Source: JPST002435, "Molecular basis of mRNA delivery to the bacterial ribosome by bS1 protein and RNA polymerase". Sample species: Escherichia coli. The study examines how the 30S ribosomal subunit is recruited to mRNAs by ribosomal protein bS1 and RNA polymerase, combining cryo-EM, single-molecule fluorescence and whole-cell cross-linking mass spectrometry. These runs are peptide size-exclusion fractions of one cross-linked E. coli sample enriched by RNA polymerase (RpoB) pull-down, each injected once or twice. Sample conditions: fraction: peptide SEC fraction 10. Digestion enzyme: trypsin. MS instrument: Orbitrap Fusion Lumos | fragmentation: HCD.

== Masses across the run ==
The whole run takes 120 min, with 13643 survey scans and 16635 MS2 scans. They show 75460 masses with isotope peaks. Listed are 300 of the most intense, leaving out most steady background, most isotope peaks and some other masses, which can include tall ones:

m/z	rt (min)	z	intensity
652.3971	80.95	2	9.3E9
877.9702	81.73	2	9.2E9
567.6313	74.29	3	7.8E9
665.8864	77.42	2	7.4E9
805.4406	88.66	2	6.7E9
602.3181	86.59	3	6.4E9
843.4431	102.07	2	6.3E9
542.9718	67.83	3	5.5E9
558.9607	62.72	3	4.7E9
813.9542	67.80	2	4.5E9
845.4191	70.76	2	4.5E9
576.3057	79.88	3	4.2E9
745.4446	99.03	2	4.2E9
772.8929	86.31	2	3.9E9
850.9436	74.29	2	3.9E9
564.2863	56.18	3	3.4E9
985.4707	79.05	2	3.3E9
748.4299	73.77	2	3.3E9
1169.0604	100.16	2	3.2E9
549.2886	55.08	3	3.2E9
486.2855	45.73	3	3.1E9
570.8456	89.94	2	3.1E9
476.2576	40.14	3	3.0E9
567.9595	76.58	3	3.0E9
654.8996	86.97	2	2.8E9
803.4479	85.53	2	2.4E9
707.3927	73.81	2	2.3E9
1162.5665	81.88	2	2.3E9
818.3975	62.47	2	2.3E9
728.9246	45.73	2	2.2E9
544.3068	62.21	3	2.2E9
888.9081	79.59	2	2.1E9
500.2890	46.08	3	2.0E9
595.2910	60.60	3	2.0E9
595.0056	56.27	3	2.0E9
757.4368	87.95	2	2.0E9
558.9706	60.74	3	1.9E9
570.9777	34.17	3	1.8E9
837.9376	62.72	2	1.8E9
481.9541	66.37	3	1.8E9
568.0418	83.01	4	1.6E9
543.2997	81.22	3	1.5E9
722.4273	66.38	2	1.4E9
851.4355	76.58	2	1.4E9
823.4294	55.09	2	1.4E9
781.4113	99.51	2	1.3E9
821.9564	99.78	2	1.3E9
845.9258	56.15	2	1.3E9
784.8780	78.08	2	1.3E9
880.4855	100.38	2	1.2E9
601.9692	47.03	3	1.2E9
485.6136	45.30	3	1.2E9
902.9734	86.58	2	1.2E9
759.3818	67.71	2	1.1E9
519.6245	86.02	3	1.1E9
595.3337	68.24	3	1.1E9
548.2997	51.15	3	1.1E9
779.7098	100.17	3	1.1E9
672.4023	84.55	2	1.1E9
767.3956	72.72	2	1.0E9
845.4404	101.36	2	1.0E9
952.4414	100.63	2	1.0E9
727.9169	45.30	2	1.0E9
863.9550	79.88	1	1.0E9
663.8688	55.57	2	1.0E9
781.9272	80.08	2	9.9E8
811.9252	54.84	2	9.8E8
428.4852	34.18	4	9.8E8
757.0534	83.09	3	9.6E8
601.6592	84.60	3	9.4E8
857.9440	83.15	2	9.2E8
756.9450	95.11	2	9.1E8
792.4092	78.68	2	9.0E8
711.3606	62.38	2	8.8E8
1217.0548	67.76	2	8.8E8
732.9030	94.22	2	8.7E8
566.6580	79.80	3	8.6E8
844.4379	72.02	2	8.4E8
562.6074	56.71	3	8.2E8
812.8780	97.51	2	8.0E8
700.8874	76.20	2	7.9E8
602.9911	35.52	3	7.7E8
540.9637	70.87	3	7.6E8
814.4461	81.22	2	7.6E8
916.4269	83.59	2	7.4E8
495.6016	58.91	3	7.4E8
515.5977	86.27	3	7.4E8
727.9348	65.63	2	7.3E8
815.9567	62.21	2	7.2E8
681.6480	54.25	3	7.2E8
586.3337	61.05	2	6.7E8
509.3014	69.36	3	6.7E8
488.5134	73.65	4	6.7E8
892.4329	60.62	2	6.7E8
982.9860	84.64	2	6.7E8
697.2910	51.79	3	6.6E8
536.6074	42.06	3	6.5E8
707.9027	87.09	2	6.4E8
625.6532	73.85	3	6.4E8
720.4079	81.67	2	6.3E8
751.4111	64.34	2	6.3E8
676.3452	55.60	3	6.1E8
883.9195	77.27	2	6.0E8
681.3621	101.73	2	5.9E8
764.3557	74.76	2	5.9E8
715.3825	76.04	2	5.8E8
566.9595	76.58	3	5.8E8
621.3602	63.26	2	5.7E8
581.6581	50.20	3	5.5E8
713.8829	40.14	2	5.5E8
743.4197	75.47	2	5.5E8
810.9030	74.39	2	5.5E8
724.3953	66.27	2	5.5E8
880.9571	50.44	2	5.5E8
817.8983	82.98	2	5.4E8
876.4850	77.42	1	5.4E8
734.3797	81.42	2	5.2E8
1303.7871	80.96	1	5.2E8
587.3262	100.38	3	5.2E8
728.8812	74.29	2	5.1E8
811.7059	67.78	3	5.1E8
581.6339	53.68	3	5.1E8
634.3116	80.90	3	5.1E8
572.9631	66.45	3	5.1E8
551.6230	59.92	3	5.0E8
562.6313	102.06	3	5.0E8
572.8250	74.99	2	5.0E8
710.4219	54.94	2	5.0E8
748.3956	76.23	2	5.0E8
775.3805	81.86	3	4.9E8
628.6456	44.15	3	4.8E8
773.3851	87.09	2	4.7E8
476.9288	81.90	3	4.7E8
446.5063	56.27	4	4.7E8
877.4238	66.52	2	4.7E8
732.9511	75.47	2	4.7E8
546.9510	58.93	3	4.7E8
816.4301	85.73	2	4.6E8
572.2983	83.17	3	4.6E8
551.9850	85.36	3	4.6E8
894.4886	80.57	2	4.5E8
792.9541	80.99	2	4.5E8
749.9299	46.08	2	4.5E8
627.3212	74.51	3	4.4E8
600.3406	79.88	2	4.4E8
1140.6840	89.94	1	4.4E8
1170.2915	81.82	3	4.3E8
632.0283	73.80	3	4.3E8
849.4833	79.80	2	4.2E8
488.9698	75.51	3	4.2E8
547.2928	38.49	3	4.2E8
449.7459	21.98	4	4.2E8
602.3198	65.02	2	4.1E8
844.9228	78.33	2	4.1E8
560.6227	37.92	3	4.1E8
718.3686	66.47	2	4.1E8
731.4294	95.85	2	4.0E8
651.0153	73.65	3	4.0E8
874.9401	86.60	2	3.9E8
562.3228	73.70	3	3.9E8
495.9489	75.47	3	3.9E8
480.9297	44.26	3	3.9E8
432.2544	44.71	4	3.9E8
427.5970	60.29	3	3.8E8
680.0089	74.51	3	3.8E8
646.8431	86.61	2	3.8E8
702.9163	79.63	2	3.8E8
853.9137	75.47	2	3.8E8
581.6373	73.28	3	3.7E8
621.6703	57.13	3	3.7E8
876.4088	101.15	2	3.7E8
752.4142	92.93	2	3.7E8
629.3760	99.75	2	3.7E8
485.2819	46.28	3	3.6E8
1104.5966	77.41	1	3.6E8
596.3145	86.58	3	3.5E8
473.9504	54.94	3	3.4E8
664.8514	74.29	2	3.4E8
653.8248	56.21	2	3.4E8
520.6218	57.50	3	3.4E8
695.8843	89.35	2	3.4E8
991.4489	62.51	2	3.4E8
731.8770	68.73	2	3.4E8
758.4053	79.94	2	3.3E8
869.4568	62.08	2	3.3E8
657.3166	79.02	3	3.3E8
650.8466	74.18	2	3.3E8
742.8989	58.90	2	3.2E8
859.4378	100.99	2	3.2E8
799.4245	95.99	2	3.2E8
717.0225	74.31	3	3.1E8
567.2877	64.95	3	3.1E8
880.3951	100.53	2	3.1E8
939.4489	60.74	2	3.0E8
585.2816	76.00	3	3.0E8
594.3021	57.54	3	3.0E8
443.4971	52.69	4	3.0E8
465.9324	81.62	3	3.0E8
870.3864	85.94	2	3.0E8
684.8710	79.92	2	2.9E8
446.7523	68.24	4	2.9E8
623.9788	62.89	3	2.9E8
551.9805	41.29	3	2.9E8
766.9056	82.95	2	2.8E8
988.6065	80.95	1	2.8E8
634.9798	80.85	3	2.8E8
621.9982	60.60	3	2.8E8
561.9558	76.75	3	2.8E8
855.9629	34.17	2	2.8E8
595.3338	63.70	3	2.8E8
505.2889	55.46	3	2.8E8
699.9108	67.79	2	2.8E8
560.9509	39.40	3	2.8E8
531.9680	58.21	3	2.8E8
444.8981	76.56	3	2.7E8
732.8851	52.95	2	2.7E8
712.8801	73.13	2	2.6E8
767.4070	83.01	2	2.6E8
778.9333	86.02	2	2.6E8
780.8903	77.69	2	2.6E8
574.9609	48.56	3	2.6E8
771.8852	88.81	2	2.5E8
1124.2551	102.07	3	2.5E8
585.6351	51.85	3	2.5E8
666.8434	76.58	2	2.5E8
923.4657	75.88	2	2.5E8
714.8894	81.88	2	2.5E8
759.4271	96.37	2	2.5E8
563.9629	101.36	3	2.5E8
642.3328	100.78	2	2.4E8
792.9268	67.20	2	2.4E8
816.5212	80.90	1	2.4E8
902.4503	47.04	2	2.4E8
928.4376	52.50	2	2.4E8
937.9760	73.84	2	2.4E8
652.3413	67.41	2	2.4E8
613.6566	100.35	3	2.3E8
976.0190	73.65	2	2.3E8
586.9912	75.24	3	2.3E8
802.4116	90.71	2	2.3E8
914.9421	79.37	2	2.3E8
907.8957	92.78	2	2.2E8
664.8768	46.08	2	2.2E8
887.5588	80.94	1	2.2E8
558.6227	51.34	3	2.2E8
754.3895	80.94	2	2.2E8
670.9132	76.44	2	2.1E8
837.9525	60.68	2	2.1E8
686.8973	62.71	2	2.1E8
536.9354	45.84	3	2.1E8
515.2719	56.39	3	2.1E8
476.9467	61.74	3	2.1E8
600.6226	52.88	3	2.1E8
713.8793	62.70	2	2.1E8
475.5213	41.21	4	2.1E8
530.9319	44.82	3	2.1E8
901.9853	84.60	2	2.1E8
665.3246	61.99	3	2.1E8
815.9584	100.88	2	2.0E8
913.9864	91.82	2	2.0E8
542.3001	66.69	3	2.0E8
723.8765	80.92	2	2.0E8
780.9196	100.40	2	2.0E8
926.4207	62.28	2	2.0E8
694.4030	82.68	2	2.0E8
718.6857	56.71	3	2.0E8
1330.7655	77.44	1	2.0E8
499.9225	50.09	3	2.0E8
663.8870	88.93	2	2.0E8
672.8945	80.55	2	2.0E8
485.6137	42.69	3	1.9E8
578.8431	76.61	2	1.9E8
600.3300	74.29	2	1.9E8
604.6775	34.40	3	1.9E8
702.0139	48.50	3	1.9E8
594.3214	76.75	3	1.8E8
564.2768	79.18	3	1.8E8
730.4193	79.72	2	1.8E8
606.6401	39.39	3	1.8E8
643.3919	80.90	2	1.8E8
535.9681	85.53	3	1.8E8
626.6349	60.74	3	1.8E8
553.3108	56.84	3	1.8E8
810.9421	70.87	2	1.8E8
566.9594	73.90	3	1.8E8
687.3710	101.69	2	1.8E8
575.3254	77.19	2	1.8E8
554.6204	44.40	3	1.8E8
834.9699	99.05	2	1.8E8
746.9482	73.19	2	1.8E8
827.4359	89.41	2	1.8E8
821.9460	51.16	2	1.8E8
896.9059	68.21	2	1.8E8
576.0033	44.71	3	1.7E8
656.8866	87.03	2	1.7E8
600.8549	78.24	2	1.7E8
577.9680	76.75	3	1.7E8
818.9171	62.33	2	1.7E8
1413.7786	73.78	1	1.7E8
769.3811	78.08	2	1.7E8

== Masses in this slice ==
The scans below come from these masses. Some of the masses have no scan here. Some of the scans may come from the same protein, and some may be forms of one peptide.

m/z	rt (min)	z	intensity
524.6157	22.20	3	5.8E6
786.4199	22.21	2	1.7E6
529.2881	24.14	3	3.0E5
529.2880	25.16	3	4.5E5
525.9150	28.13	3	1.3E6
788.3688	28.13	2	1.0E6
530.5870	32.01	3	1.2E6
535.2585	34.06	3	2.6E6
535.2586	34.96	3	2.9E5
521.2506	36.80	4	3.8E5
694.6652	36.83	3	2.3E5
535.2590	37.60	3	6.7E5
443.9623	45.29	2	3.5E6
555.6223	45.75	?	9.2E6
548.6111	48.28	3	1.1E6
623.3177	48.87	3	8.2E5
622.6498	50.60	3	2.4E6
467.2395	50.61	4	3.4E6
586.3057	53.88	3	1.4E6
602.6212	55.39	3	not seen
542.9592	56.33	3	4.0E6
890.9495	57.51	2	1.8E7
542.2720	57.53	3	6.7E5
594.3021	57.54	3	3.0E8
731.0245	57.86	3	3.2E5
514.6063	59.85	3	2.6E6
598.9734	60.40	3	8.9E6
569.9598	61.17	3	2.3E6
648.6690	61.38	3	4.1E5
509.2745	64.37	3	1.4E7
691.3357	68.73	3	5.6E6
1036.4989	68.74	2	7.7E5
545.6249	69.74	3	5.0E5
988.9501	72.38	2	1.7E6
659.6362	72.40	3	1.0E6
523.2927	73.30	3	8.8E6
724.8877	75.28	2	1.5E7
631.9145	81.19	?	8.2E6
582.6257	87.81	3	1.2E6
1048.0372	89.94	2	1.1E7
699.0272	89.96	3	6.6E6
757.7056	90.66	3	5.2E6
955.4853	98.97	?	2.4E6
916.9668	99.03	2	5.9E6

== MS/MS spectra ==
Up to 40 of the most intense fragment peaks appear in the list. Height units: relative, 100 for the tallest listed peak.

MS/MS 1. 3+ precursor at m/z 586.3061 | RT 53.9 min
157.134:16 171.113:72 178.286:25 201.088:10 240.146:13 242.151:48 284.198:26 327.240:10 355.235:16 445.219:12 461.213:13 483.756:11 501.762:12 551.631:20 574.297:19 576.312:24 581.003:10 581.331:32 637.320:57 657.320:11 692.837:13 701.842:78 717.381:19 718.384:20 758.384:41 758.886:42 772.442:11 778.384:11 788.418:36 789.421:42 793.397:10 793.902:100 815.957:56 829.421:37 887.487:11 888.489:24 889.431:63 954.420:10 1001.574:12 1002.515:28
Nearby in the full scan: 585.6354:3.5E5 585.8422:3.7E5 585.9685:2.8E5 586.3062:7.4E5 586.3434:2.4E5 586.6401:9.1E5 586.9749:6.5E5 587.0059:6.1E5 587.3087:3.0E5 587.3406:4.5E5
Peptide call: VAALEGDVLGSYQHGAR[Methyl] [less likely, 35%] / something else [more likely than not, 65%]
Ions assigned:
171.11 → b2
242.15 → b3
327.24 → a4
355.24 → b4
445.22 → y8^2
501.76 → y9^2
637.32 → y12^2
692.84 → y13-18^2
701.84 → y13^2
758.38 → y14^2
758.89 → y14^2+i
793.90 → y15^2
829.42 → y16^2
889.43 → y8
1002.52 → y9

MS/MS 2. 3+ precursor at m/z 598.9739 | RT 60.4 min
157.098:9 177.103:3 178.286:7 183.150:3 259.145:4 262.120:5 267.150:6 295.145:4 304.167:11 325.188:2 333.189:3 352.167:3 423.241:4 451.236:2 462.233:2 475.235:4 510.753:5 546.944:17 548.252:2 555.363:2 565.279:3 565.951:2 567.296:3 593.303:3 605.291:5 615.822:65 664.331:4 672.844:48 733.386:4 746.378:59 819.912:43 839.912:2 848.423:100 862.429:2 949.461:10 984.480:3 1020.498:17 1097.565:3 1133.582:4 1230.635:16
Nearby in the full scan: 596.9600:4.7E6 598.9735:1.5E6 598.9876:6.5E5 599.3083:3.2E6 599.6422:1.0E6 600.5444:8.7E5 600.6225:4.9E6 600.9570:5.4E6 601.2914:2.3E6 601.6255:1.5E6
Peptide call: VGFFNPIASEKE[Methyl]EGTR [highly likely, 85%] / something else [less likely, 15%]
Ions assigned:
157.10 → b2
262.12 → internal-FN
267.15 → internal-FF-28
295.15 → internal-FF
304.17 → b3
325.19 → internal-NPI
333.19 → y3
352.17 → internal-GFF
423.24 → a4
451.24 → b4
462.23 → y4
475.24 → y8^2
510.75 → y9^2
546.94 → y14^3
548.25 → b5-17
565.28 → b5
565.95 → y15^3
567.30 → y10^2
593.30 → p-17^3
605.29 → y5
615.82 → y11^2
664.33 → y12-17^2
672.84 → y12^2
733.39 → y6
746.38 → y13^2
819.91 → y14^2
839.91 → y15-17^2
848.42 → y15^2
862.43 → y7
949.46 → y8
1020.50 → y9
1133.58 → y10
1230.64 → y11

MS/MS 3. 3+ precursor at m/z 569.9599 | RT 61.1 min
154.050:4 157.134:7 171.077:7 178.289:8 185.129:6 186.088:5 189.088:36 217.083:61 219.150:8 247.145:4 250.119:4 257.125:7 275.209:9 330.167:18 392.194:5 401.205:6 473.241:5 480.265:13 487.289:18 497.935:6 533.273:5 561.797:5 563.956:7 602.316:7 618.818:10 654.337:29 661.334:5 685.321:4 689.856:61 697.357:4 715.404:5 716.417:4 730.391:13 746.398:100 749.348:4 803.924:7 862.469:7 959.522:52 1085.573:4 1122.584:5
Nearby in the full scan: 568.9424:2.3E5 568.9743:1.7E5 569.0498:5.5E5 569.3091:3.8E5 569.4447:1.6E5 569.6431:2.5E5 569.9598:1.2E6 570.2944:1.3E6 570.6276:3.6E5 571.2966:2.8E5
Peptide call: SELAANYPFIDPDKK [almost certain, 99%]
Ions assigned:
157.13 → internal-LA-28
185.13 → internal-LA
186.09 → internal-AN
189.09 → a2
217.08 → b2
257.13 → internal-AAN
275.21 → y2
330.17 → b3
401.21 → b4
473.24 → internal-PFID
480.27 → y8^2
487.29 → y4
497.94 → y13^3
561.80 → y9^2
563.96 → p-18^3
602.32 → y5
618.82 → y10^2
654.34 → y11^2
685.32 → internal-PFIDPD
689.86 → y12^2
715.40 → y6
746.40 → y13^2
749.35 → b7
862.47 → y7
959.52 → y8
1122.58 → y9

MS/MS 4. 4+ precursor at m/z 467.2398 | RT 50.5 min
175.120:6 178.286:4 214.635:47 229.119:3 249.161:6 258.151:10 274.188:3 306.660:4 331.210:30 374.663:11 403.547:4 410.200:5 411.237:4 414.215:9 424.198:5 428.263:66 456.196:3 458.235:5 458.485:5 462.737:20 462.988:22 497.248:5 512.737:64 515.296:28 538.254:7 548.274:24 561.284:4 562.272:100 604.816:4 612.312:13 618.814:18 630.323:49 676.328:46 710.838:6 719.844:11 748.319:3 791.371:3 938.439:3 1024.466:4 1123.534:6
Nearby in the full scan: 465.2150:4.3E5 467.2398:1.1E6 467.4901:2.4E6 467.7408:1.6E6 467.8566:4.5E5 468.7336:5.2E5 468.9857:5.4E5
Peptide call: LYHFPHGGDVIDSPGVR [almost certain, 99%]
Ions assigned:
175.12 → y1
214.64 → y4^2
229.12 → internal-ID
249.16 → a2
258.15 → y5^2
274.19 → y2
306.66 → y6-18^2
331.21 → y3
411.24 → y4-17
414.22 → b3
428.26 → y4
462.74 → p-18^4
462.99 → p-17^4
512.74 → b9^2
515.30 → y5
561.28 → b4
562.27 → b10^2
612.31 → y6-18
618.81 → b11^2
630.32 → y6
676.33 → b12^2
710.84 → b13-18^2
719.84 → b13^2
1024.47 → b9
1123.53 → b10

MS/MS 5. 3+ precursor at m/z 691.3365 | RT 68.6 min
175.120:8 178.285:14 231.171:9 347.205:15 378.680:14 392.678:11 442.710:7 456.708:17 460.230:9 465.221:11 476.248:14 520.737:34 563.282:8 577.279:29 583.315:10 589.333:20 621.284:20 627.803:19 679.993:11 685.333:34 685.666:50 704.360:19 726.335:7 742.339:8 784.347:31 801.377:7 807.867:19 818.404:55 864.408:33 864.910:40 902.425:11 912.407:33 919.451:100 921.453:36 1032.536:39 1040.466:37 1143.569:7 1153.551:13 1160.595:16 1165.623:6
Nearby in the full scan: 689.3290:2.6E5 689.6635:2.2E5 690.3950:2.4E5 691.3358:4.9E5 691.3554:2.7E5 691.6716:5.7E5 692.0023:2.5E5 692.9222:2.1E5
Peptide call: MRGEFYQQLTNDLETAR [almost certain, 99%]
Ions assigned:
175.12 → y1
347.21 → y3
392.68 → b6^2
456.71 → b7^2
460.23 → y8^2
476.25 → y4
520.74 → b8^2
577.28 → b9^2
589.33 → y5
621.28 → b5
627.80 → b10^2
685.33 → p-18^3
685.67 → p-17^3
704.36 → y6
742.34 → b12^2
784.35 → b6
801.38 → y7-17
818.40 → y7
902.43 → y8-17
912.41 → b7
919.45 → y8
1032.54 → y9
1040.47 → b8
1143.57 → y10-17
1153.55 → b9
1160.60 → y10

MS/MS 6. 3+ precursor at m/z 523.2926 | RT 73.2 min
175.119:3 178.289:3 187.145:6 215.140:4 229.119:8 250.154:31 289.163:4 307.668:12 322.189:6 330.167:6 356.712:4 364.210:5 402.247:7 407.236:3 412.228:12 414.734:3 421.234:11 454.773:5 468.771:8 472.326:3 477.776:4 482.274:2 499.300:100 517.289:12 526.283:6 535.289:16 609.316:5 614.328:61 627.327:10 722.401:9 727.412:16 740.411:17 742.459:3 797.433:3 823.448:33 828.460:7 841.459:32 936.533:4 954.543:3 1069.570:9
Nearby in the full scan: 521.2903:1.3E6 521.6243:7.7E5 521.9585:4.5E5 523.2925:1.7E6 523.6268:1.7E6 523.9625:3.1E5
Peptide call: ALHFGTLTIDPINR [almost certain, 99%]
Ions assigned:
175.12 → y1
187.15 → internal-TL-28
215.14 → internal-TL
229.12 → internal-ID
250.15 → y4^2
289.16 → y2
307.67 → y5^2
322.19 → b3
330.17 → internal-TID
364.21 → y6^2
402.25 → y3
412.23 → b8-18^2
414.73 → y7^2
421.23 → b8^2
468.77 → b9-18^2
477.78 → b9^2
482.27 → y4-17
499.30 → y4
517.29 → p-18^3
526.28 → b5
535.29 → b10^2
609.32 → b6-18
614.33 → y5
627.33 → b6
722.40 → b7-18
727.41 → y6
740.41 → b7
823.45 → b8-18
828.46 → y7
841.46 → b8
936.53 → b9-18
954.54 → b9
1069.57 → b10

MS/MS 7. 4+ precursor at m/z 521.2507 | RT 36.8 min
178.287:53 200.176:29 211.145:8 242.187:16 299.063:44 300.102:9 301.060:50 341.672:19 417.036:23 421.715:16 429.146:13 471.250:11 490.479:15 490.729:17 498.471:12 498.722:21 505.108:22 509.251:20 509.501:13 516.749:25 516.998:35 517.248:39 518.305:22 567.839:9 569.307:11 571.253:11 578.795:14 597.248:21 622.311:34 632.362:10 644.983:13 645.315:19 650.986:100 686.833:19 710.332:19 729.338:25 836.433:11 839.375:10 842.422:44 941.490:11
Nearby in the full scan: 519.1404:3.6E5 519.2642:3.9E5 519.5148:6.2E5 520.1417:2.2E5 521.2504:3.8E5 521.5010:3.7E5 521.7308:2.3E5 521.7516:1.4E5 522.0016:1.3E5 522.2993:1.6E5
Peptide call: MGAHAEIESNTVIC[Carbamidomethyl]HGVEK [almost certain, 99%]
Ions assigned:
421.72 → y7^2
471.25 → y8^2
516.75 → p-18^4
517.00 → p-17^4
517.25 → p-17^4+i
569.31 → y5
571.25 → b11^2
578.80 → y10^2
597.25 → b6
622.31 → y11^2
650.99 → y18^3
686.83 → y12^2
710.33 → b7
729.34 → y6
839.38 → b8
842.42 → y7
941.49 → y8

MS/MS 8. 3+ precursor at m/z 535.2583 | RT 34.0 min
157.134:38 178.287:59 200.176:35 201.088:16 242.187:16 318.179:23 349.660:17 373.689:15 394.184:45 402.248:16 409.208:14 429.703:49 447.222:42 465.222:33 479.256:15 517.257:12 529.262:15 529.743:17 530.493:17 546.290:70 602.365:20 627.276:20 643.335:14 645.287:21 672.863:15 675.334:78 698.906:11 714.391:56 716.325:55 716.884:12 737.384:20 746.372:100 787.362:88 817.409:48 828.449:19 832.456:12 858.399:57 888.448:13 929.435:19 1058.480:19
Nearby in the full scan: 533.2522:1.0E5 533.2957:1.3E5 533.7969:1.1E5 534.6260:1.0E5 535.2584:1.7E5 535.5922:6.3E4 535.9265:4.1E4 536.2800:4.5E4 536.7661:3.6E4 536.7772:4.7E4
Peptide call: REE[Methyl]ESAAAAEVEE[Methyl]R [less likely, 20%] / REEE[Methyl]SAAAAEVEE[Methyl]R [less likely, 20%] / RE[Methyl]EESAAAAEVEE[Methyl]R [less likely, 20%] / R[Methyl]EEESAAAAEVEE[Methyl]R [less likely, 10%] / something else [less likely, 30%]
Ions assigned for the leading candidate:
201.09 → internal-AE
318.18 → y2
349.66 → b6-18^2
373.69 → y6^2
394.18 → b7^2
409.21 → y7^2
429.70 → b8^2
447.22 → y3
465.22 → b9^2
529.74 → b10^2
546.29 → y4
627.28 → b5-18
645.29 → b5
675.33 → y5
716.33 → b6
746.37 → y6
787.36 → b7
817.41 → y7
858.40 → b8
888.45 → y8
929.44 → b9
1058.48 → b10

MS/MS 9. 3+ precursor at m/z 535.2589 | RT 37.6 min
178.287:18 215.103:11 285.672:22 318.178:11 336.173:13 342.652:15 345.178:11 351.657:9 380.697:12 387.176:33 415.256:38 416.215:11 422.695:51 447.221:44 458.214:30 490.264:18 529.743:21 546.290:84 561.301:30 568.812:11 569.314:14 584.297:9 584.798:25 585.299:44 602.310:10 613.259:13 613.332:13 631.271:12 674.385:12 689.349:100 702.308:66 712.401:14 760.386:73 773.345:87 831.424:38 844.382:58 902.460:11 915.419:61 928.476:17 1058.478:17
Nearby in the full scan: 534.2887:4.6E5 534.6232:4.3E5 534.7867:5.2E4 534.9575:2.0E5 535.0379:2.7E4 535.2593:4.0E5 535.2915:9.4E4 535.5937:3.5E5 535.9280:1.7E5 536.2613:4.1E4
Peptide call: REEESAAAAE[Methyl]VEE[Methyl]R [more likely than not, 75%] / REEESAAAAE[Methyl]VE[Methyl]ER [less likely, 10%] / something else [less likely, 15%]
Ions assigned for the leading candidate:
215.10 → internal-AE[Methyl]
318.18 → y2
336.17 → y5-18^2
342.65 → b6-18^2
345.18 → y5^2
351.66 → b6^2
380.70 → y6^2
387.18 → b7^2
416.22 → y7^2
422.70 → b8^2
447.22 → y3
458.21 → b9^2
529.74 → b10^2
546.29 → y4
613.26 → b5-18
631.27 → b5
689.35 → y5
702.31 → b6
760.39 → y6
773.35 → b7
831.42 → y7
844.38 → b8
902.46 → y8
915.42 → b9
1058.48 → b10

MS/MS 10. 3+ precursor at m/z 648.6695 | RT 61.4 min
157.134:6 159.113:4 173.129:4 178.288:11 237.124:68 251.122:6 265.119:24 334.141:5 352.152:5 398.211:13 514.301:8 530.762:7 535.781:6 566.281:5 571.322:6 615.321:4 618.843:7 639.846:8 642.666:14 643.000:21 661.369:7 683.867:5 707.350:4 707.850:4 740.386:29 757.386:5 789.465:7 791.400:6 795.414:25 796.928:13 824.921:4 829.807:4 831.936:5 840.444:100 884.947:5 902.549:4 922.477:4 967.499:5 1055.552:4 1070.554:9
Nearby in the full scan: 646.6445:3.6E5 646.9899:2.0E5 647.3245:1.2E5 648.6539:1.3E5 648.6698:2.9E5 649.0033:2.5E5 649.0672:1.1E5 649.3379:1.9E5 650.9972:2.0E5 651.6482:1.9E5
Peptide call: TYSINEGNYIKFPNGVK [almost certain, 99%]
Ions assigned:
237.12 → a2
265.12 → b2
334.14 → b3-18
352.15 → b3
514.30 → y5
618.84 → y11^2
642.67 → p-18^3
643.00 → p-17^3
661.37 → y6
740.39 → y13^2
789.47 → y7
796.93 → y14^2
831.94 → y15-17^2
840.44 → y15^2
902.55 → y8

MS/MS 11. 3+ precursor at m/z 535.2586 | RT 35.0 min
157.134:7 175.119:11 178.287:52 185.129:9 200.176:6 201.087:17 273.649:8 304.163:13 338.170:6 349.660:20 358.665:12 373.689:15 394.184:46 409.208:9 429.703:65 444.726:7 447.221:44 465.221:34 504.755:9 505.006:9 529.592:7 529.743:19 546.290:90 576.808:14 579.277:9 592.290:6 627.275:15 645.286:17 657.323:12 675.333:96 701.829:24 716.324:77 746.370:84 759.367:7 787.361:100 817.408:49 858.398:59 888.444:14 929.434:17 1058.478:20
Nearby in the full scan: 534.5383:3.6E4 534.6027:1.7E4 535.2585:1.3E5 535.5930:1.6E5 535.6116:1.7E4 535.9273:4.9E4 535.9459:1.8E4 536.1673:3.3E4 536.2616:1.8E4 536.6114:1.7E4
Peptide call: RE[Methyl]EESAAAAEVE[Methyl]ER [less likely, 25%] / REE[Methyl]ESAAAAEVE[Methyl]ER [less likely, 25%] / REEE[Methyl]SAAAAEVE[Methyl]ER [less likely, 25%] / R[Methyl]EEESAAAAEVE[Methyl]ER [less likely, 10%] / something else [less likely, 15%]
Ions assigned for the leading candidate:
175.12 → y1
201.09 → internal-AE
273.65 → y4^2
304.16 → y2
338.17 → y5^2
349.66 → b6-18^2
358.67 → b6^2
373.69 → y6^2
394.18 → b7^2
409.21 → y7^2
429.70 → b8^2
444.73 → y8^2
447.22 → y3
465.22 → b9^2
529.74 → b10^2
546.29 → y4
579.28 → b11^2
627.28 → b5-18
645.29 → b5
657.32 → y5-18
675.33 → y5
716.32 → b6
746.37 → y6
759.37 → a7
787.36 → b7
817.41 → y7
858.40 → b8
888.44 → y8
929.43 → b9
1058.48 → b10

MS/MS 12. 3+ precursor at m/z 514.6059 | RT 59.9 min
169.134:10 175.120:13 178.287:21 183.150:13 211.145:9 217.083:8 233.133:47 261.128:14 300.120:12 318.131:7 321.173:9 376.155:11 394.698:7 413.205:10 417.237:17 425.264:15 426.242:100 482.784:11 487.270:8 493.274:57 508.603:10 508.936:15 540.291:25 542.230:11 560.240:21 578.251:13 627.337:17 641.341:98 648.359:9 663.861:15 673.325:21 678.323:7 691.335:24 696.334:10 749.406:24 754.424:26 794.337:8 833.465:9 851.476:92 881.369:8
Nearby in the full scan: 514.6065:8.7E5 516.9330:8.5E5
Peptide call: M[Oxidation]IDTTLPLTDIHR [almost certain, 99%]
Ions assigned:
175.12 → y1
183.15 → internal-LP-28
211.15 → internal-LP
217.08 → internal-DT
233.13 → a2
261.13 → b2
300.12 → internal-DTT-18
318.13 → internal-DTT
321.17 → y5^2
376.16 → b3
413.21 → b4-64
417.24 → y7-18^2
425.26 → y3
426.24 → y7^2
482.78 → y8^2
493.27 → p-64^3
508.60 → p-18^3
508.94 → p-17^3
540.29 → y4
560.24 → b5-18
578.25 → b5
627.34 → b6-64
641.34 → y5
673.33 → b6-18
691.34 → b6
754.42 → y6
833.47 → y7-18
851.48 → y7

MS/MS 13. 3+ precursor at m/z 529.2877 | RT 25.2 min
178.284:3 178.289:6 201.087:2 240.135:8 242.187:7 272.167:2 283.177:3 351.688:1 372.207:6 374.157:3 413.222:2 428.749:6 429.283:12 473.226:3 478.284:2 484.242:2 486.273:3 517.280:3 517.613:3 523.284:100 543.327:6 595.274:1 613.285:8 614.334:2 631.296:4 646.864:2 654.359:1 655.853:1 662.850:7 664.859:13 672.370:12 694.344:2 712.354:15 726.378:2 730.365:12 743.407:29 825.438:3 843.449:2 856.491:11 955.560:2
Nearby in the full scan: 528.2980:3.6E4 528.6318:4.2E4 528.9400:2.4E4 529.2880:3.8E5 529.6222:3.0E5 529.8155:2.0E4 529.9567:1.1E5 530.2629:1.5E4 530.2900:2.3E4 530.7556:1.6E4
Peptide call: EKTE[Methyl]EVIAENPGKK [more likely than not, 80%] / EKTEE[Methyl]VIAENPGKK [less likely, 5%]
Ions assigned for the leading candidate:
201.09 → internal-AE
240.14 → b2-18
272.17 → y5^2
283.18 → internal-PGK
372.21 → y7^2
374.16 → internal-TE[Methyl]E
413.22 → b7-18^2
428.75 → y8^2
429.28 → y4
473.23 → internal-TE[Methyl]EV
478.28 → y9^2
484.24 → b4-18
486.27 → y13^3
523.28 → p-18^3
543.33 → y5
613.29 → b5-18
614.33 → y11^2
631.30 → b5
654.36 → y6-18
655.85 → y12-18^2
664.86 → y12^2
672.37 → y6
712.35 → b6-18
726.38 → y7-17
730.37 → b6
743.41 → y7
825.44 → b7-18
843.45 → b7
856.49 → y8
955.56 → y9

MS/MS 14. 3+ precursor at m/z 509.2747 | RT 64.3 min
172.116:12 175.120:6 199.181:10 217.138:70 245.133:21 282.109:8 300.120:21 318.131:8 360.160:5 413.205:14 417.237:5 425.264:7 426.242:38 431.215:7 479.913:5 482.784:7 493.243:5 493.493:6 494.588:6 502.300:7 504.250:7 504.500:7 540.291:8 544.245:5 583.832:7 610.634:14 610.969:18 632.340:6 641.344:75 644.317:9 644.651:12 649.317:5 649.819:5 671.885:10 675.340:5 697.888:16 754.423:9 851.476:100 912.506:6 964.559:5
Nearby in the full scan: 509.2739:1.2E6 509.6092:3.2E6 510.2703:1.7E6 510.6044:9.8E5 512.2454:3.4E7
Relative to scan 12, the neutral mass is about 15.99 Da lighter. Recurring here: scan 12's y1, y3, y4, y5, y6, y7, y7^2 and y8^2. Moved by the same mass: that scan's b2 to 245.13, b3 to 360.16, b6 to 675.34.
Peptide call: MIDTTLPLTDIHR [almost certain, 99%]
Ions assigned:
175.12 → y1
217.14 → a2
245.13 → b2
300.12 → internal-DTT-18
318.13 → internal-DTT
360.16 → b3
417.24 → y7-18^2
425.26 → y3
426.24 → y7^2
431.22 → internal-IDTT
482.78 → y8^2
540.29 → y4
544.25 → b5-18
583.83 → y10^2
632.34 → y11-18^2
641.34 → y5
675.34 → b6
697.89 → y12^2
754.42 → y6
851.48 → y7
964.56 → y8

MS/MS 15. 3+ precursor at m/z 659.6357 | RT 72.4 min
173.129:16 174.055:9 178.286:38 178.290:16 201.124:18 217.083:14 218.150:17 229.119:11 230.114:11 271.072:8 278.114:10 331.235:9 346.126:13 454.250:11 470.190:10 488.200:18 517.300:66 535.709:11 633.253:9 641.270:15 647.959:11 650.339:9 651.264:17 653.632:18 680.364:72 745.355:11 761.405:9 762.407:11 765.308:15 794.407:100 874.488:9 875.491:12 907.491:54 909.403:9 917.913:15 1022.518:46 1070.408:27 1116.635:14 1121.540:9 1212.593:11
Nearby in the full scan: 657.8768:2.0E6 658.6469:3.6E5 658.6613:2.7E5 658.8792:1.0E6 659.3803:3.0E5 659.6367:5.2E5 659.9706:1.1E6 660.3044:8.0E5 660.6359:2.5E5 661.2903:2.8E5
Peptide call: AASEEYNW[Trp->Kynurenin]DLNYGEIAK [highly likely, 90%]
Ions assigned:
201.12 → y2-17
217.08 → internal-SE
218.15 → y2
229.12 → internal-DL
230.11 → b3
278.11 → internal-YN
331.24 → y3
346.13 → internal-SEE
454.25 → y8^2
470.19 → b5-18
488.20 → b5
517.30 → y5
633.25 → b6-18
651.26 → b6
653.63 → p-18^3
680.36 → y6
745.36 → y12^2
765.31 → b7
794.41 → y7
907.49 → y8
909.40 → y15-17^2
917.91 → y15^2
1022.52 → y9
1070.41 → b9
1212.59 → y10

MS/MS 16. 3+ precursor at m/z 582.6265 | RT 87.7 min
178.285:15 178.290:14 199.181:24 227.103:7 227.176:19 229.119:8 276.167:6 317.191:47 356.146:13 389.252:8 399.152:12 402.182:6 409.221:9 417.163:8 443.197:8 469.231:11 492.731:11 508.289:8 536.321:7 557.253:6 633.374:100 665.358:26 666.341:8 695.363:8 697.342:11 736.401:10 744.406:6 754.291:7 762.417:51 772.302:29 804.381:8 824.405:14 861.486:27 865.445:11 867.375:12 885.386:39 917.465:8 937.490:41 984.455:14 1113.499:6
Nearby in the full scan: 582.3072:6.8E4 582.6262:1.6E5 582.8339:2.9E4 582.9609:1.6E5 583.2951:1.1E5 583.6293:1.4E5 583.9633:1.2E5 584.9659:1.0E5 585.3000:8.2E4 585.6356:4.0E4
Peptide call: ESAEPEELVEPFLTR [almost certain, 99%]
Ions assigned:
227.10 → internal-EP
229.12 → internal-VE
276.17 → y2
317.19 → y5^2
356.15 → internal-EPE
389.25 → y3
399.15 → b4-18
417.16 → b4
469.23 → internal-PEEL
536.32 → y4
633.37 → y5
665.36 → y11^2
697.34 → internal-PEELVE
744.41 → y6-18
754.29 → b7-18
762.42 → y6
772.30 → b7
861.49 → y7
867.38 → b8-18
885.39 → b8
984.46 → b9
1113.50 → b10

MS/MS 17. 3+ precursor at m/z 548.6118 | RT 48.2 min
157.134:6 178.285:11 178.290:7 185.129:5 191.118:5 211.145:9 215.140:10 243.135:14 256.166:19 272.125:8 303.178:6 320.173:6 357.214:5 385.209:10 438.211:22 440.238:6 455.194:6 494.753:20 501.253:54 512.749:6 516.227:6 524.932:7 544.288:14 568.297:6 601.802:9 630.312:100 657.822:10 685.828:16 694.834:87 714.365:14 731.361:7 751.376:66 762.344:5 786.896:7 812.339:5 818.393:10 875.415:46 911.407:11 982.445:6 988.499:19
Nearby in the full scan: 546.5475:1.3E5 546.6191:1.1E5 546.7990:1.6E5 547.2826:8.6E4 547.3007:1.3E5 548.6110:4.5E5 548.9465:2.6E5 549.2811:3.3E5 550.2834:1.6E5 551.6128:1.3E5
Peptide call: AALEGDVLGSYQHGAR [almost certain, 99%]
Ions assigned:
157.13 → internal-AL-28
185.13 → internal-AL
215.14 → internal-LE-28
243.14 → internal-LE
256.17 → b3
272.13 → internal-GDV
303.18 → y3
357.21 → a4
385.21 → b4
438.21 → y8^2
440.24 → y4
494.75 → y9^2
501.25 → y14^3
524.93 → y15^3
544.29 → y10^2
568.30 → y5
601.80 → y11^2
630.31 → y12^2
685.83 → y13-18^2
694.83 → y13^2
731.36 → y6
751.38 → y14^2
786.90 → y15^2
818.39 → y7
875.42 → y8
988.50 → y9

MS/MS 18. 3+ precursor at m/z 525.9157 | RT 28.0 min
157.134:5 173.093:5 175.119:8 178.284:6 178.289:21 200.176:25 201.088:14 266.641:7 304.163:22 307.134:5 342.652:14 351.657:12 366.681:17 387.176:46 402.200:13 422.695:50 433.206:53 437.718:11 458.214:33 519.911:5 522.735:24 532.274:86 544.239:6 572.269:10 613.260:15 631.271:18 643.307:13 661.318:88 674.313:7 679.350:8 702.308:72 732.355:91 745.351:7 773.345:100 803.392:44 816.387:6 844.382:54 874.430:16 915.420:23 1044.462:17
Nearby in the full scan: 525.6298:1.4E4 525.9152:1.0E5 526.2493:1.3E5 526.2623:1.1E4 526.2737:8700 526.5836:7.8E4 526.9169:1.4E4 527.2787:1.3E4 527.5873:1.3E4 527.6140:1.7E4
Peptide call: REEESAAAAEVEER [almost certain, 99%]
Ions assigned:
173.09 → internal-AE-28
175.12 → y1
201.09 → internal-AE
266.64 → y4^2
304.16 → y2
307.13 → b5-18^2
342.65 → b6-18^2
351.66 → b6^2
366.68 → y6^2
387.18 → b7^2
402.20 → y7^2
422.70 → b8^2
433.21 → y3
437.72 → y8^2
458.21 → b9^2
519.91 → p-18^3
522.74 → b10^2
532.27 → y4
544.24 → b4
572.27 → b11^2
613.26 → b5-18
631.27 → b5
643.31 → y5-18
661.32 → y5
674.31 → a6
702.31 → b6
732.36 → y6
745.35 → a7
773.35 → b7
803.39 → y7
816.39 → a8
844.38 → b8
874.43 → y8
915.42 → b9
1044.46 → b10

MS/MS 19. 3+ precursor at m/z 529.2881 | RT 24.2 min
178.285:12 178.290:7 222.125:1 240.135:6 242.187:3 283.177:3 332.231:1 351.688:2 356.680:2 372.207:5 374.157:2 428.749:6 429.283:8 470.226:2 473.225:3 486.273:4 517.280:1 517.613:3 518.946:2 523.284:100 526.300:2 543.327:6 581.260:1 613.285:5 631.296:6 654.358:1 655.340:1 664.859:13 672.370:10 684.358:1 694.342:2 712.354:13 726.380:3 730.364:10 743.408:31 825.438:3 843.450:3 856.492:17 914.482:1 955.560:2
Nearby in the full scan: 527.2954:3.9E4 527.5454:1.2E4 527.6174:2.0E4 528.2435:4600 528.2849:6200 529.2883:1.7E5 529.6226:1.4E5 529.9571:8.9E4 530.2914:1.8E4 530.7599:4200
Peptide call: EKTEE[Methyl]VIAENPGKK [more likely than not, 80%] / EKTE[Methyl]EVIAENPGKK [less likely, 10%]
Ions assigned for the leading candidate:
240.14 → b2-18
283.18 → internal-PGK
332.23 → y3
356.68 → b6-18^2
372.21 → y7^2
374.16 → internal-TEE[Methyl]
428.75 → y8^2
429.28 → y4
470.23 → b4-18
473.23 → internal-TEE[Methyl]V
486.27 → y13^3
523.28 → p-18^3
526.30 → y5-17
543.33 → y5
613.29 → b5-18
631.30 → b5
654.36 → y6-18
655.34 → y6-17
664.86 → y12^2
672.37 → y6
712.35 → b6-18
726.38 → y7-17
730.36 → b6
743.41 → y7
825.44 → b7-18
843.45 → b7
856.49 → y8
914.48 → b8
955.56 → y9

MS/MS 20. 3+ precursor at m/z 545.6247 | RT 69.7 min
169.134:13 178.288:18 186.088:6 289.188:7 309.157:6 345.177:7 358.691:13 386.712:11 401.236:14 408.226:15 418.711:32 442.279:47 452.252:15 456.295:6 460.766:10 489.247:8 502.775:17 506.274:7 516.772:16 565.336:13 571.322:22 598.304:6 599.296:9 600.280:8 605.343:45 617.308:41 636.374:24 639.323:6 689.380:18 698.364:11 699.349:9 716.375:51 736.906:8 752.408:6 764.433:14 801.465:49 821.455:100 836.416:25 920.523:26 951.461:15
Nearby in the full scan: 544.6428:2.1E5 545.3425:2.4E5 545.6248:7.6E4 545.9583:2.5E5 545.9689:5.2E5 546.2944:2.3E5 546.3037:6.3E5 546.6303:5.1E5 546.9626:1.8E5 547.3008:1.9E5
Peptide call: FNKLEFGDIEGLPR [highly likely, 90%]
Ions assigned:
442.28 → y4
571.32 → y5
951.46 → b8
Probably mixed in: QVFGGQVVGQALYAAK/3 at m/z 545.97, with y3 289.19, y4 452.25, b5 489.25, y5 565.34, b6 617.31, y6 636.37, b7 716.38, y7 764.43, y8 821.46, y9 920.52

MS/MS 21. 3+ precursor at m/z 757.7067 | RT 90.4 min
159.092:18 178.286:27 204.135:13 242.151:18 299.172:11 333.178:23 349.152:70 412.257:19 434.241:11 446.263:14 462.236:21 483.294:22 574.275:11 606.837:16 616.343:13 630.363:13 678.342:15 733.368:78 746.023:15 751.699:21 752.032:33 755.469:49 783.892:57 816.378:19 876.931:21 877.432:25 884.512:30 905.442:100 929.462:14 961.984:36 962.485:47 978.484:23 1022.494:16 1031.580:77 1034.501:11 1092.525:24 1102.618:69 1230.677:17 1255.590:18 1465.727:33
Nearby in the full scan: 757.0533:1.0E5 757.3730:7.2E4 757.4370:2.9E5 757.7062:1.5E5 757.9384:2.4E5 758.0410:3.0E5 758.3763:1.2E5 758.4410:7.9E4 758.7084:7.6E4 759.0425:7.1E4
Peptide call: YGQLGWTPLYYLNQHFDR [almost certain, 99%]
Ions assigned:
159.09 → imm. W
242.15 → internal-QL
299.17 → internal-GQL
349.15 → b3
434.24 → a4
462.24 → b4
574.28 → y4
733.37 → y11^2
751.70 → p-18^3
752.03 → p-17^3
783.89 → y12^2
816.38 → y6
876.93 → y13^2
877.43 → y13^2+i
905.44 → y14^2
929.46 → y7
961.98 → y15^2
962.49 → y15^2+i
1092.53 → y8
1255.59 → y9
1465.73 → y11

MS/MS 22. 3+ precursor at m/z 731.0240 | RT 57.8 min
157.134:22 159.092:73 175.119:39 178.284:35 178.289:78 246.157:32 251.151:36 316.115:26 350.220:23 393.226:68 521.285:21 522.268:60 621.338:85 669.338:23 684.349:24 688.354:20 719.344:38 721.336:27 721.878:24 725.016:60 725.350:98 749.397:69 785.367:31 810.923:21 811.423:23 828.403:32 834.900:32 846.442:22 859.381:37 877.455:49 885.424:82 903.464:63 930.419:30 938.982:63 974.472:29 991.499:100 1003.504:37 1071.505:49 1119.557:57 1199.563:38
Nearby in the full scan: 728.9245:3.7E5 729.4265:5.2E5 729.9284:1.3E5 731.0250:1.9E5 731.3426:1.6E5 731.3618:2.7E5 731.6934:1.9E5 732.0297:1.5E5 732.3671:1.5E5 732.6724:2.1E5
Peptide call: HLVGNYGSGWQNQQVEFAR selected as M+1 [almost certain, 99%]
Ions assigned:
159.09 → imm. W
175.12 → y1
246.16 → y2
251.15 → b2
350.22 → b3
393.23 → y3
521.29 → b5
522.27 → y4
621.34 → y5
684.35 → b6
721.34 → b13^2
725.02 → p-17^3
725.35 → y12^2
749.40 → y6
785.37 → b14^2
828.40 → b8
834.90 → b15^2
877.46 → y7
885.42 → b9
974.47 → y8-17
991.50 → y8
1071.51 → b10
1119.56 → y9
1199.56 → b11

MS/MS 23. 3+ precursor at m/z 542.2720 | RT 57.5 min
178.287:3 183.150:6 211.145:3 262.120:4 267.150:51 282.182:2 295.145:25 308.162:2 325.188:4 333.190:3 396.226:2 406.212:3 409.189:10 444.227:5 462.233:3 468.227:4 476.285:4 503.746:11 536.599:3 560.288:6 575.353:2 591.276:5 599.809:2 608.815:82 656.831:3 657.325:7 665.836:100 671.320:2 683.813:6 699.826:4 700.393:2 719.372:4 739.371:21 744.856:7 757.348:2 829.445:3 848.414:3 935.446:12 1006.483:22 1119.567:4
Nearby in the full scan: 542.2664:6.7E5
Peptide call: FFNPIASEKEEGTR [almost certain, 99%]
Ions assigned:
183.15 → internal-PI-28
211.15 → internal-PI
262.12 → internal-FN
267.15 → a2
282.18 → internal-PIA
295.15 → b2
325.19 → internal-NPI
333.19 → y3
396.23 → internal-NPIA
406.21 → y11^3
409.19 → b3
444.23 → y4-18
462.23 → y4
468.23 → y8^2
503.75 → y9^2
536.60 → p-17^3
560.29 → y10^2
591.28 → y5
599.81 → y11-18^2
608.82 → y11^2
656.83 → y12-18^2
657.33 → y12-17^2
665.84 → y12^2
719.37 → y6
739.37 → y13^2
848.41 → y7
935.45 → y8
1006.48 → y9
1119.57 → y10

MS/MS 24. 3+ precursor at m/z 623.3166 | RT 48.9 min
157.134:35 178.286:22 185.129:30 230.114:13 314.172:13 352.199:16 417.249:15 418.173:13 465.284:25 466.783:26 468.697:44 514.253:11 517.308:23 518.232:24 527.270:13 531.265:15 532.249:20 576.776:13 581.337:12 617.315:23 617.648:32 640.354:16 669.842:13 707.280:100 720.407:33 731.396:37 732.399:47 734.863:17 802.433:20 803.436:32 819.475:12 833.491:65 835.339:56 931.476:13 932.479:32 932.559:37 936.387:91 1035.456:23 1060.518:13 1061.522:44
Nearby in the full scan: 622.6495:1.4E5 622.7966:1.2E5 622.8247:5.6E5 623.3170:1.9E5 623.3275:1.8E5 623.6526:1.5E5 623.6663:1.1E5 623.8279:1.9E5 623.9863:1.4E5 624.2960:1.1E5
Peptide call: none found

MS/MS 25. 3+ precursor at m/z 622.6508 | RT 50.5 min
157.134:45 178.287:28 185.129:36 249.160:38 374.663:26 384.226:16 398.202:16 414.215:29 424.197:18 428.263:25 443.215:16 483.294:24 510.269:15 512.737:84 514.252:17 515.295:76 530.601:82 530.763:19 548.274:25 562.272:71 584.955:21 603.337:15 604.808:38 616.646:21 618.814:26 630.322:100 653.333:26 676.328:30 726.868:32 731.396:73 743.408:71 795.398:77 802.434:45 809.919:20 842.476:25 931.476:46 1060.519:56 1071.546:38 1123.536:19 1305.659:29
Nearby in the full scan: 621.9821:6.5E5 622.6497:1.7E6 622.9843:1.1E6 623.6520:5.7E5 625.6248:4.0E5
Same neutral mass as scan 4, at another charge and at about the same time. The peaks in common include scan 4's b9^2, b10, b10^2, b11^2, b12^2, y4, y5 and y6.
Peptide call: LYHFPHGGDVIDSPGVR [almost certain, 99%]
Ions assigned:
249.16 → a2
398.20 → b6^2
414.22 → b3
428.26 → y4
443.22 → internal-DVID
512.74 → b9^2
515.30 → y5
530.60 → y15^3
562.27 → b10^2
584.96 → y16^3
604.81 → y12^2
616.65 → p-18^3
618.81 → b11^2
630.32 → y6
653.33 → y13^2
676.33 → b12^2
726.87 → y14^2
743.41 → y7
795.40 → b6
842.48 → y8
1071.55 → y11
1123.54 → b10
1305.66 → y13

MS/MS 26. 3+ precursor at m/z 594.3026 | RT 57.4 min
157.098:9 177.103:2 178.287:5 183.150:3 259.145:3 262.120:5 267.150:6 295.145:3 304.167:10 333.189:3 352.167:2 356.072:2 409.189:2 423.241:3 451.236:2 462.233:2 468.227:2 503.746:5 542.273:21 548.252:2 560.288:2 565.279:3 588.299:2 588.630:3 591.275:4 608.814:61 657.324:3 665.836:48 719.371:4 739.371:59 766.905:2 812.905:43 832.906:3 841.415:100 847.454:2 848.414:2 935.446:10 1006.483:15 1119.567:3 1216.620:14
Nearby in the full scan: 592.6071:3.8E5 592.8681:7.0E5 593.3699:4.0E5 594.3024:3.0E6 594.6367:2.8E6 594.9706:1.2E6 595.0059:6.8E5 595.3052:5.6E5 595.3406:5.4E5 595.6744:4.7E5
Relative to scan 2, the neutral mass is about 14.01 Da lighter. The peaks in common include that scan's b2, b3, b4, b5, y3 and y4. Moved by the same mass, divided by the ion's charge: that scan's y5 to 591.28, y6 to 719.37, y7 to 848.41, y8 to 935.45, y8^2 to 468.23.
Peptide call: VGFFNPIASEKEEGTR [almost certain, 99%]
Ions assigned:
157.10 → b2
262.12 → internal-FN
267.15 → internal-FF-28
295.15 → internal-FF
304.17 → b3
333.19 → y3
352.17 → internal-GFF
409.19 → internal-FFN
423.24 → a4
451.24 → b4
462.23 → y4
468.23 → y8^2
503.75 → y9^2
542.27 → y14^3
548.25 → b5-17
560.29 → y10^2
565.28 → b5
588.30 → p-18^3
588.63 → p-17^3
591.28 → y5
608.81 → y11^2
657.32 → y12-17^2
665.84 → y12^2
719.37 → y6
739.37 → y13^2
812.91 → y14^2
832.91 → y15-17^2
841.42 → y15^2
848.41 → y7
935.45 → y8
1006.48 → y9
1119.57 → y10
1216.62 → y11

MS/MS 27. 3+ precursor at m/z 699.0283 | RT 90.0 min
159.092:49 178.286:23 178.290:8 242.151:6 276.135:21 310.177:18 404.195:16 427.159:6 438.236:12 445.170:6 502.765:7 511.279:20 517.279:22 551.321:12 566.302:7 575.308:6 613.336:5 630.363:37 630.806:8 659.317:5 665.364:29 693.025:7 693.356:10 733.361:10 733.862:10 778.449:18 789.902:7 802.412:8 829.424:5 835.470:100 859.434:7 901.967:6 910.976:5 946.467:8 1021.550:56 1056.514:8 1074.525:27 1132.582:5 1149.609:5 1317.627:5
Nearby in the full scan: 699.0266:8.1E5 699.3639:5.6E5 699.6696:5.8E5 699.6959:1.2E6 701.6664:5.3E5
Peptide call: FQQLLGDGSQWGLNLQYK [almost certain, 99%]
Ions assigned:
159.09 → imm. W
242.15 → internal-QL
276.14 → b2
310.18 → y2
404.20 → b3
438.24 → y3
502.77 → y8-17^2
511.28 → y8^2
517.28 → b4
551.32 → y4
575.31 → y9^2
613.34 → b5-17
630.36 → b5
665.36 → y5
693.03 → p-18^3
693.36 → p-17^3
733.36 → y13^2
733.86 → y13^2+i
778.45 → y6
789.90 → y14^2
802.41 → b7
835.47 → y7
859.43 → b8
901.97 → y16-17^2
946.47 → b9
1021.55 → y8
1056.51 → b10-18
1074.53 → b10
1132.58 → y9-17
1149.61 → y9
1317.63 → b12

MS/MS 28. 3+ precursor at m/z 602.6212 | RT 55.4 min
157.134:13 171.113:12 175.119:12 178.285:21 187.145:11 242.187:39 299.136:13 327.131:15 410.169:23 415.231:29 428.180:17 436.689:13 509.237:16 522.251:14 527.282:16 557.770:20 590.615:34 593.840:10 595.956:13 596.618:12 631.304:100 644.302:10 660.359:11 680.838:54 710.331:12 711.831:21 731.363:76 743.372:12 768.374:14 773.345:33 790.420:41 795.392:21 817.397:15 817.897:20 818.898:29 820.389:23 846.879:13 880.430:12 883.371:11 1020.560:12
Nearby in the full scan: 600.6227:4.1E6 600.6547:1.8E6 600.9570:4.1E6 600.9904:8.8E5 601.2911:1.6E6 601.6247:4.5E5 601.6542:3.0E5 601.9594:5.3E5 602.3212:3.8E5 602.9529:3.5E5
Peptide call: ESGATVFAYHVNDPE[Methyl]R [highly likely, 85%] / something else [less likely, 15%]
Ions assigned:
175.12 → y1
327.13 → b4-18
415.23 → y3
428.18 → b5-18
522.25 → y8^2
557.77 → y9^2
596.62 → p-18^3
631.30 → y10^2
644.30 → y5
680.84 → y11^2
731.36 → y12^2
743.37 → y6
795.39 → y14^2
880.43 → y7

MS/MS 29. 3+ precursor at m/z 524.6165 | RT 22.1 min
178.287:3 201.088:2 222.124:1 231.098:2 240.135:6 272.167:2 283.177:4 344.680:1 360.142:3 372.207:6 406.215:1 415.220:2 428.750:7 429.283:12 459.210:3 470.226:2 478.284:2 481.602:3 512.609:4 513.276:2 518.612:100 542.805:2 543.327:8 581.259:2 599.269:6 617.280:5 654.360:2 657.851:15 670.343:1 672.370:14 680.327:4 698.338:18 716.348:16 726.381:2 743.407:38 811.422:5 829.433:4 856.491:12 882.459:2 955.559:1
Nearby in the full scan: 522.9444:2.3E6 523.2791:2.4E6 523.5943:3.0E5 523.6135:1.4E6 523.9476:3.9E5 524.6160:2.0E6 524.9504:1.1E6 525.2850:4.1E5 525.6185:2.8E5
Peptide call: EKTEEVIAENPGKK [almost certain, 99%]
Ions assigned:
201.09 → internal-AE
231.10 → internal-TE
240.14 → b2-18
272.17 → y5^2
283.18 → internal-PGK
360.14 → internal-TEE
372.21 → y7^2
406.22 → b7-18^2
415.22 → b7^2
428.75 → y8^2
429.28 → y4
459.21 → internal-TEEV
470.23 → b4-18
478.28 → y9^2
481.60 → y13^3
518.61 → p-18^3
542.81 → y10^2
543.33 → y5
599.27 → b5-18
617.28 → b5
654.36 → y6-18
657.85 → y12^2
672.37 → y6
698.34 → b6-18
716.35 → b6
726.38 → y7-17
743.41 → y7
811.42 → b7-18
829.43 → b7
856.49 → y8
882.46 → b8-18
955.56 → y9

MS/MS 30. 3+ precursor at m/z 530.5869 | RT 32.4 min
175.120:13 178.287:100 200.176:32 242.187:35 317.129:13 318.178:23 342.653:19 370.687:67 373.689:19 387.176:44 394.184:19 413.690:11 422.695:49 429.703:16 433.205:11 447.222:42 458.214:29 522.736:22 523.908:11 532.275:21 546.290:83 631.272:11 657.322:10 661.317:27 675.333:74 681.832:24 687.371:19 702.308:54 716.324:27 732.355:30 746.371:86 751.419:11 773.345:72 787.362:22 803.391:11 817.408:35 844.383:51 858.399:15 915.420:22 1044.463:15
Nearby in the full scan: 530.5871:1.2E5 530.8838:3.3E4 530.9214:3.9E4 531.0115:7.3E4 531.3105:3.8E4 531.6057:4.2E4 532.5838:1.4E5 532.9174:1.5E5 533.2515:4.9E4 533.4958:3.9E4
Against scan 18, the neutral mass is about 14.01 Da heavier. The peaks in common include scan 18's b7^2, b8, b8^2, b9, b9^2, b10, b10^2 and y1. Shifted by that mass: that scan's y2 to 318.18, y3 to 447.22, y4 to 546.29, y5 to 675.33, y6 to 746.37.
Peptide call: REEESAAAAEVEE[Methyl]R [more likely than not, 80%] / REEESAAAAEVE[Methyl]ER [less likely, 10%]
Ions assigned for the leading candidate:
175.12 → y1
318.18 → y2
342.65 → b6-18^2
373.69 → y6^2
387.18 → b7^2
413.69 → b8-18^2
422.70 → b8^2
447.22 → y3
458.21 → b9^2
522.74 → b10^2
546.29 → y4
631.27 → b5
657.32 → y5-18
675.33 → y5
702.31 → b6
746.37 → y6
773.35 → b7
817.41 → y7
844.38 → b8
915.42 → b9
1044.46 → b10

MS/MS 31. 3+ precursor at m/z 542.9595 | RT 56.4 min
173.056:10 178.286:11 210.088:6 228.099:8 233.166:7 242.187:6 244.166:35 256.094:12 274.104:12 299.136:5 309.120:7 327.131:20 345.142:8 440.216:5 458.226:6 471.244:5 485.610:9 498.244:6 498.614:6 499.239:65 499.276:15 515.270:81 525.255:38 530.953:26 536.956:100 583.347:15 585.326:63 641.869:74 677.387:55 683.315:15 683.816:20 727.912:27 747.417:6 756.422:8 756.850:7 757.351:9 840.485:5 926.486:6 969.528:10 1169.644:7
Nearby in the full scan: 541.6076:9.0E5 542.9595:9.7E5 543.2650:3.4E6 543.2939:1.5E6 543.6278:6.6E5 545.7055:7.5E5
Peptide call: N[Deamidated]GTAISLEEKPLEPK [almost certain, 99%]
Ions assigned:
173.06 → b2
244.17 → y2
256.09 → b3-18
274.10 → b3
327.13 → b4-18
345.14 → b4
440.22 → b5-18
458.23 → b5
485.61 → y13^3
536.96 → p-18^3
583.35 → y5
585.33 → y10^2
641.87 → y11^2
677.39 → y12^2
727.91 → y13^2
747.42 → y14-18^2
756.42 → y14^2
840.49 → y7
969.53 → y8
1169.64 → y10

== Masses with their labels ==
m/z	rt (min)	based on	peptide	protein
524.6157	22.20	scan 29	EKTEEVIAENPGKK	gnd
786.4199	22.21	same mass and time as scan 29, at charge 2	EKTEEVIAENPGKK	gnd
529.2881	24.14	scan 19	EKTEE[Methyl]VIAENPGKK (site uncertain)	gnd
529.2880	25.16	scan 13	EKTE[Methyl]EVIAENPGKK (site uncertain)	gnd
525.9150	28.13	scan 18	REEESAAAAEVEER	hns
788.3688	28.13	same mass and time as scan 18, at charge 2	REEESAAAAEVEER	hns
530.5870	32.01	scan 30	REEESAAAAEVEE[Methyl]R (site uncertain)	hns
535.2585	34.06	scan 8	REE[Methyl]ESAAAAEVEE[Methyl]R (only a guess)	hns, if the peptide is right
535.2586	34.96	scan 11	RE[Methyl]EESAAAAEVE[Methyl]ER (site uncertain)	hns
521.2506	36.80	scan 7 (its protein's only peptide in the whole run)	MGAHAEIESNTVIC[Carbamidomethyl]HGVEK	murA (rests on one peptide)
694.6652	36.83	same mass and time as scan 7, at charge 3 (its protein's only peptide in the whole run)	MGAHAEIESNTVIC[Carbamidomethyl]HGVEK	murA (rests on one peptide)
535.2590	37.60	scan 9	REEESAAAAE[Methyl]VEE[Methyl]R (site uncertain)	hns
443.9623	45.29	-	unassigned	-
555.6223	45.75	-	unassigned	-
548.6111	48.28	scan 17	AALEGDVLGSYQHGAR	tsf
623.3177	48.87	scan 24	unassigned	-
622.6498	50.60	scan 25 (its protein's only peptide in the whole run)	LYHFPHGGDVIDSPGVR	rsgA (rests on one peptide)
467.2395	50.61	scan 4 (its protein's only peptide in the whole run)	LYHFPHGGDVIDSPGVR	rsgA (rests on one peptide)
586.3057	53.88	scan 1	VAALEGDVLGSYQHGAR[Methyl] (only a guess)	tsf, if the peptide is right
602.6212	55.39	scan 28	ESGATVFAYHVNDPE[Methyl]R	rfbA
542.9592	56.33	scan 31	N[Deamidated]GTAISLEEKPLEPK	rfbA
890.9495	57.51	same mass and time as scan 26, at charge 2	VGFFNPIASEKEEGTR	rpsP
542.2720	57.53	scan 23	FFNPIASEKEEGTR	rpsP
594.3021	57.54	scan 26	VGFFNPIASEKEEGTR	rpsP
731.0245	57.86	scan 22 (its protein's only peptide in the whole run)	HLVGNYGSGWQNQQVEFAR selected as M+1	hcp (rests on one peptide)
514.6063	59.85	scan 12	M[Oxidation]IDTTLPLTDIHR	add
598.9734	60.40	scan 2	VGFFNPIASEKE[Methyl]EGTR	rpsP
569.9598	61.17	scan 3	SELAANYPFIDPDKK	wecB
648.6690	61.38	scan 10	TYSINEGNYIKFPNGVK	fbp
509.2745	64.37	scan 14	MIDTTLPLTDIHR	add
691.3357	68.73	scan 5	MRGEFYQQLTNDLETAR	kbl
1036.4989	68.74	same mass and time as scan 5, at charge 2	MRGEFYQQLTNDLETAR	kbl
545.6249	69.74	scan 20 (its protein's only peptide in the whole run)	FNKLEFGDIEGLPR	hcp (rests on one peptide)
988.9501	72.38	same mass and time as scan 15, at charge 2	AASEEYNW[Trp->Kynurenin]DLNYGEIAK	gnd
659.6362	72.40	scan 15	AASEEYNW[Trp->Kynurenin]DLNYGEIAK	gnd
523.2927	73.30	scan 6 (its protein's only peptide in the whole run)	ALHFGTLTIDPINR	rstA (rests on one peptide)
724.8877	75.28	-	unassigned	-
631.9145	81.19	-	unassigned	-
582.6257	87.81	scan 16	ESAEPEELVEPFLTR	rnb
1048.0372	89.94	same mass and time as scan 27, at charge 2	FQQLLGDGSQWGLNLQYK	rfbA
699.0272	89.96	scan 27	FQQLLGDGSQWGLNLQYK	rfbA
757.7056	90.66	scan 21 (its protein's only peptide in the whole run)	YGQLGWTPLYYLNQHFDR	otsA (rests on one peptide)
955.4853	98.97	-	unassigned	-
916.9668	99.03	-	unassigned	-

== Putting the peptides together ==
- Scans 2, 23 and 26: 2 peptides of Small ribosomal subunit protein bS16 (rpsP, P0A7T5). These scans cover residues 36-51 of its 82 residues.
- Scans 13, 15, 19 and 29: 2 peptides of 6-phosphogluconate dehydrogenase, decarboxylating (gnd, P00350). These scans cover residues 37-50 and 342-358 of its 468 residues.
- Scans 20 and 22: 2 peptides of Hydroxylamine reductase (hcp, Q8X6L0). These scans cover residues 288-306 and 438-451 of its 550 residues.
- Scans 27, 28 and 31: 3 peptides of Glucose-1-phosphate thymidylyltransferase 1 (rfbA, P37744). These scans cover residues 64-81, 130-145 and 154-168 of its 293 residues.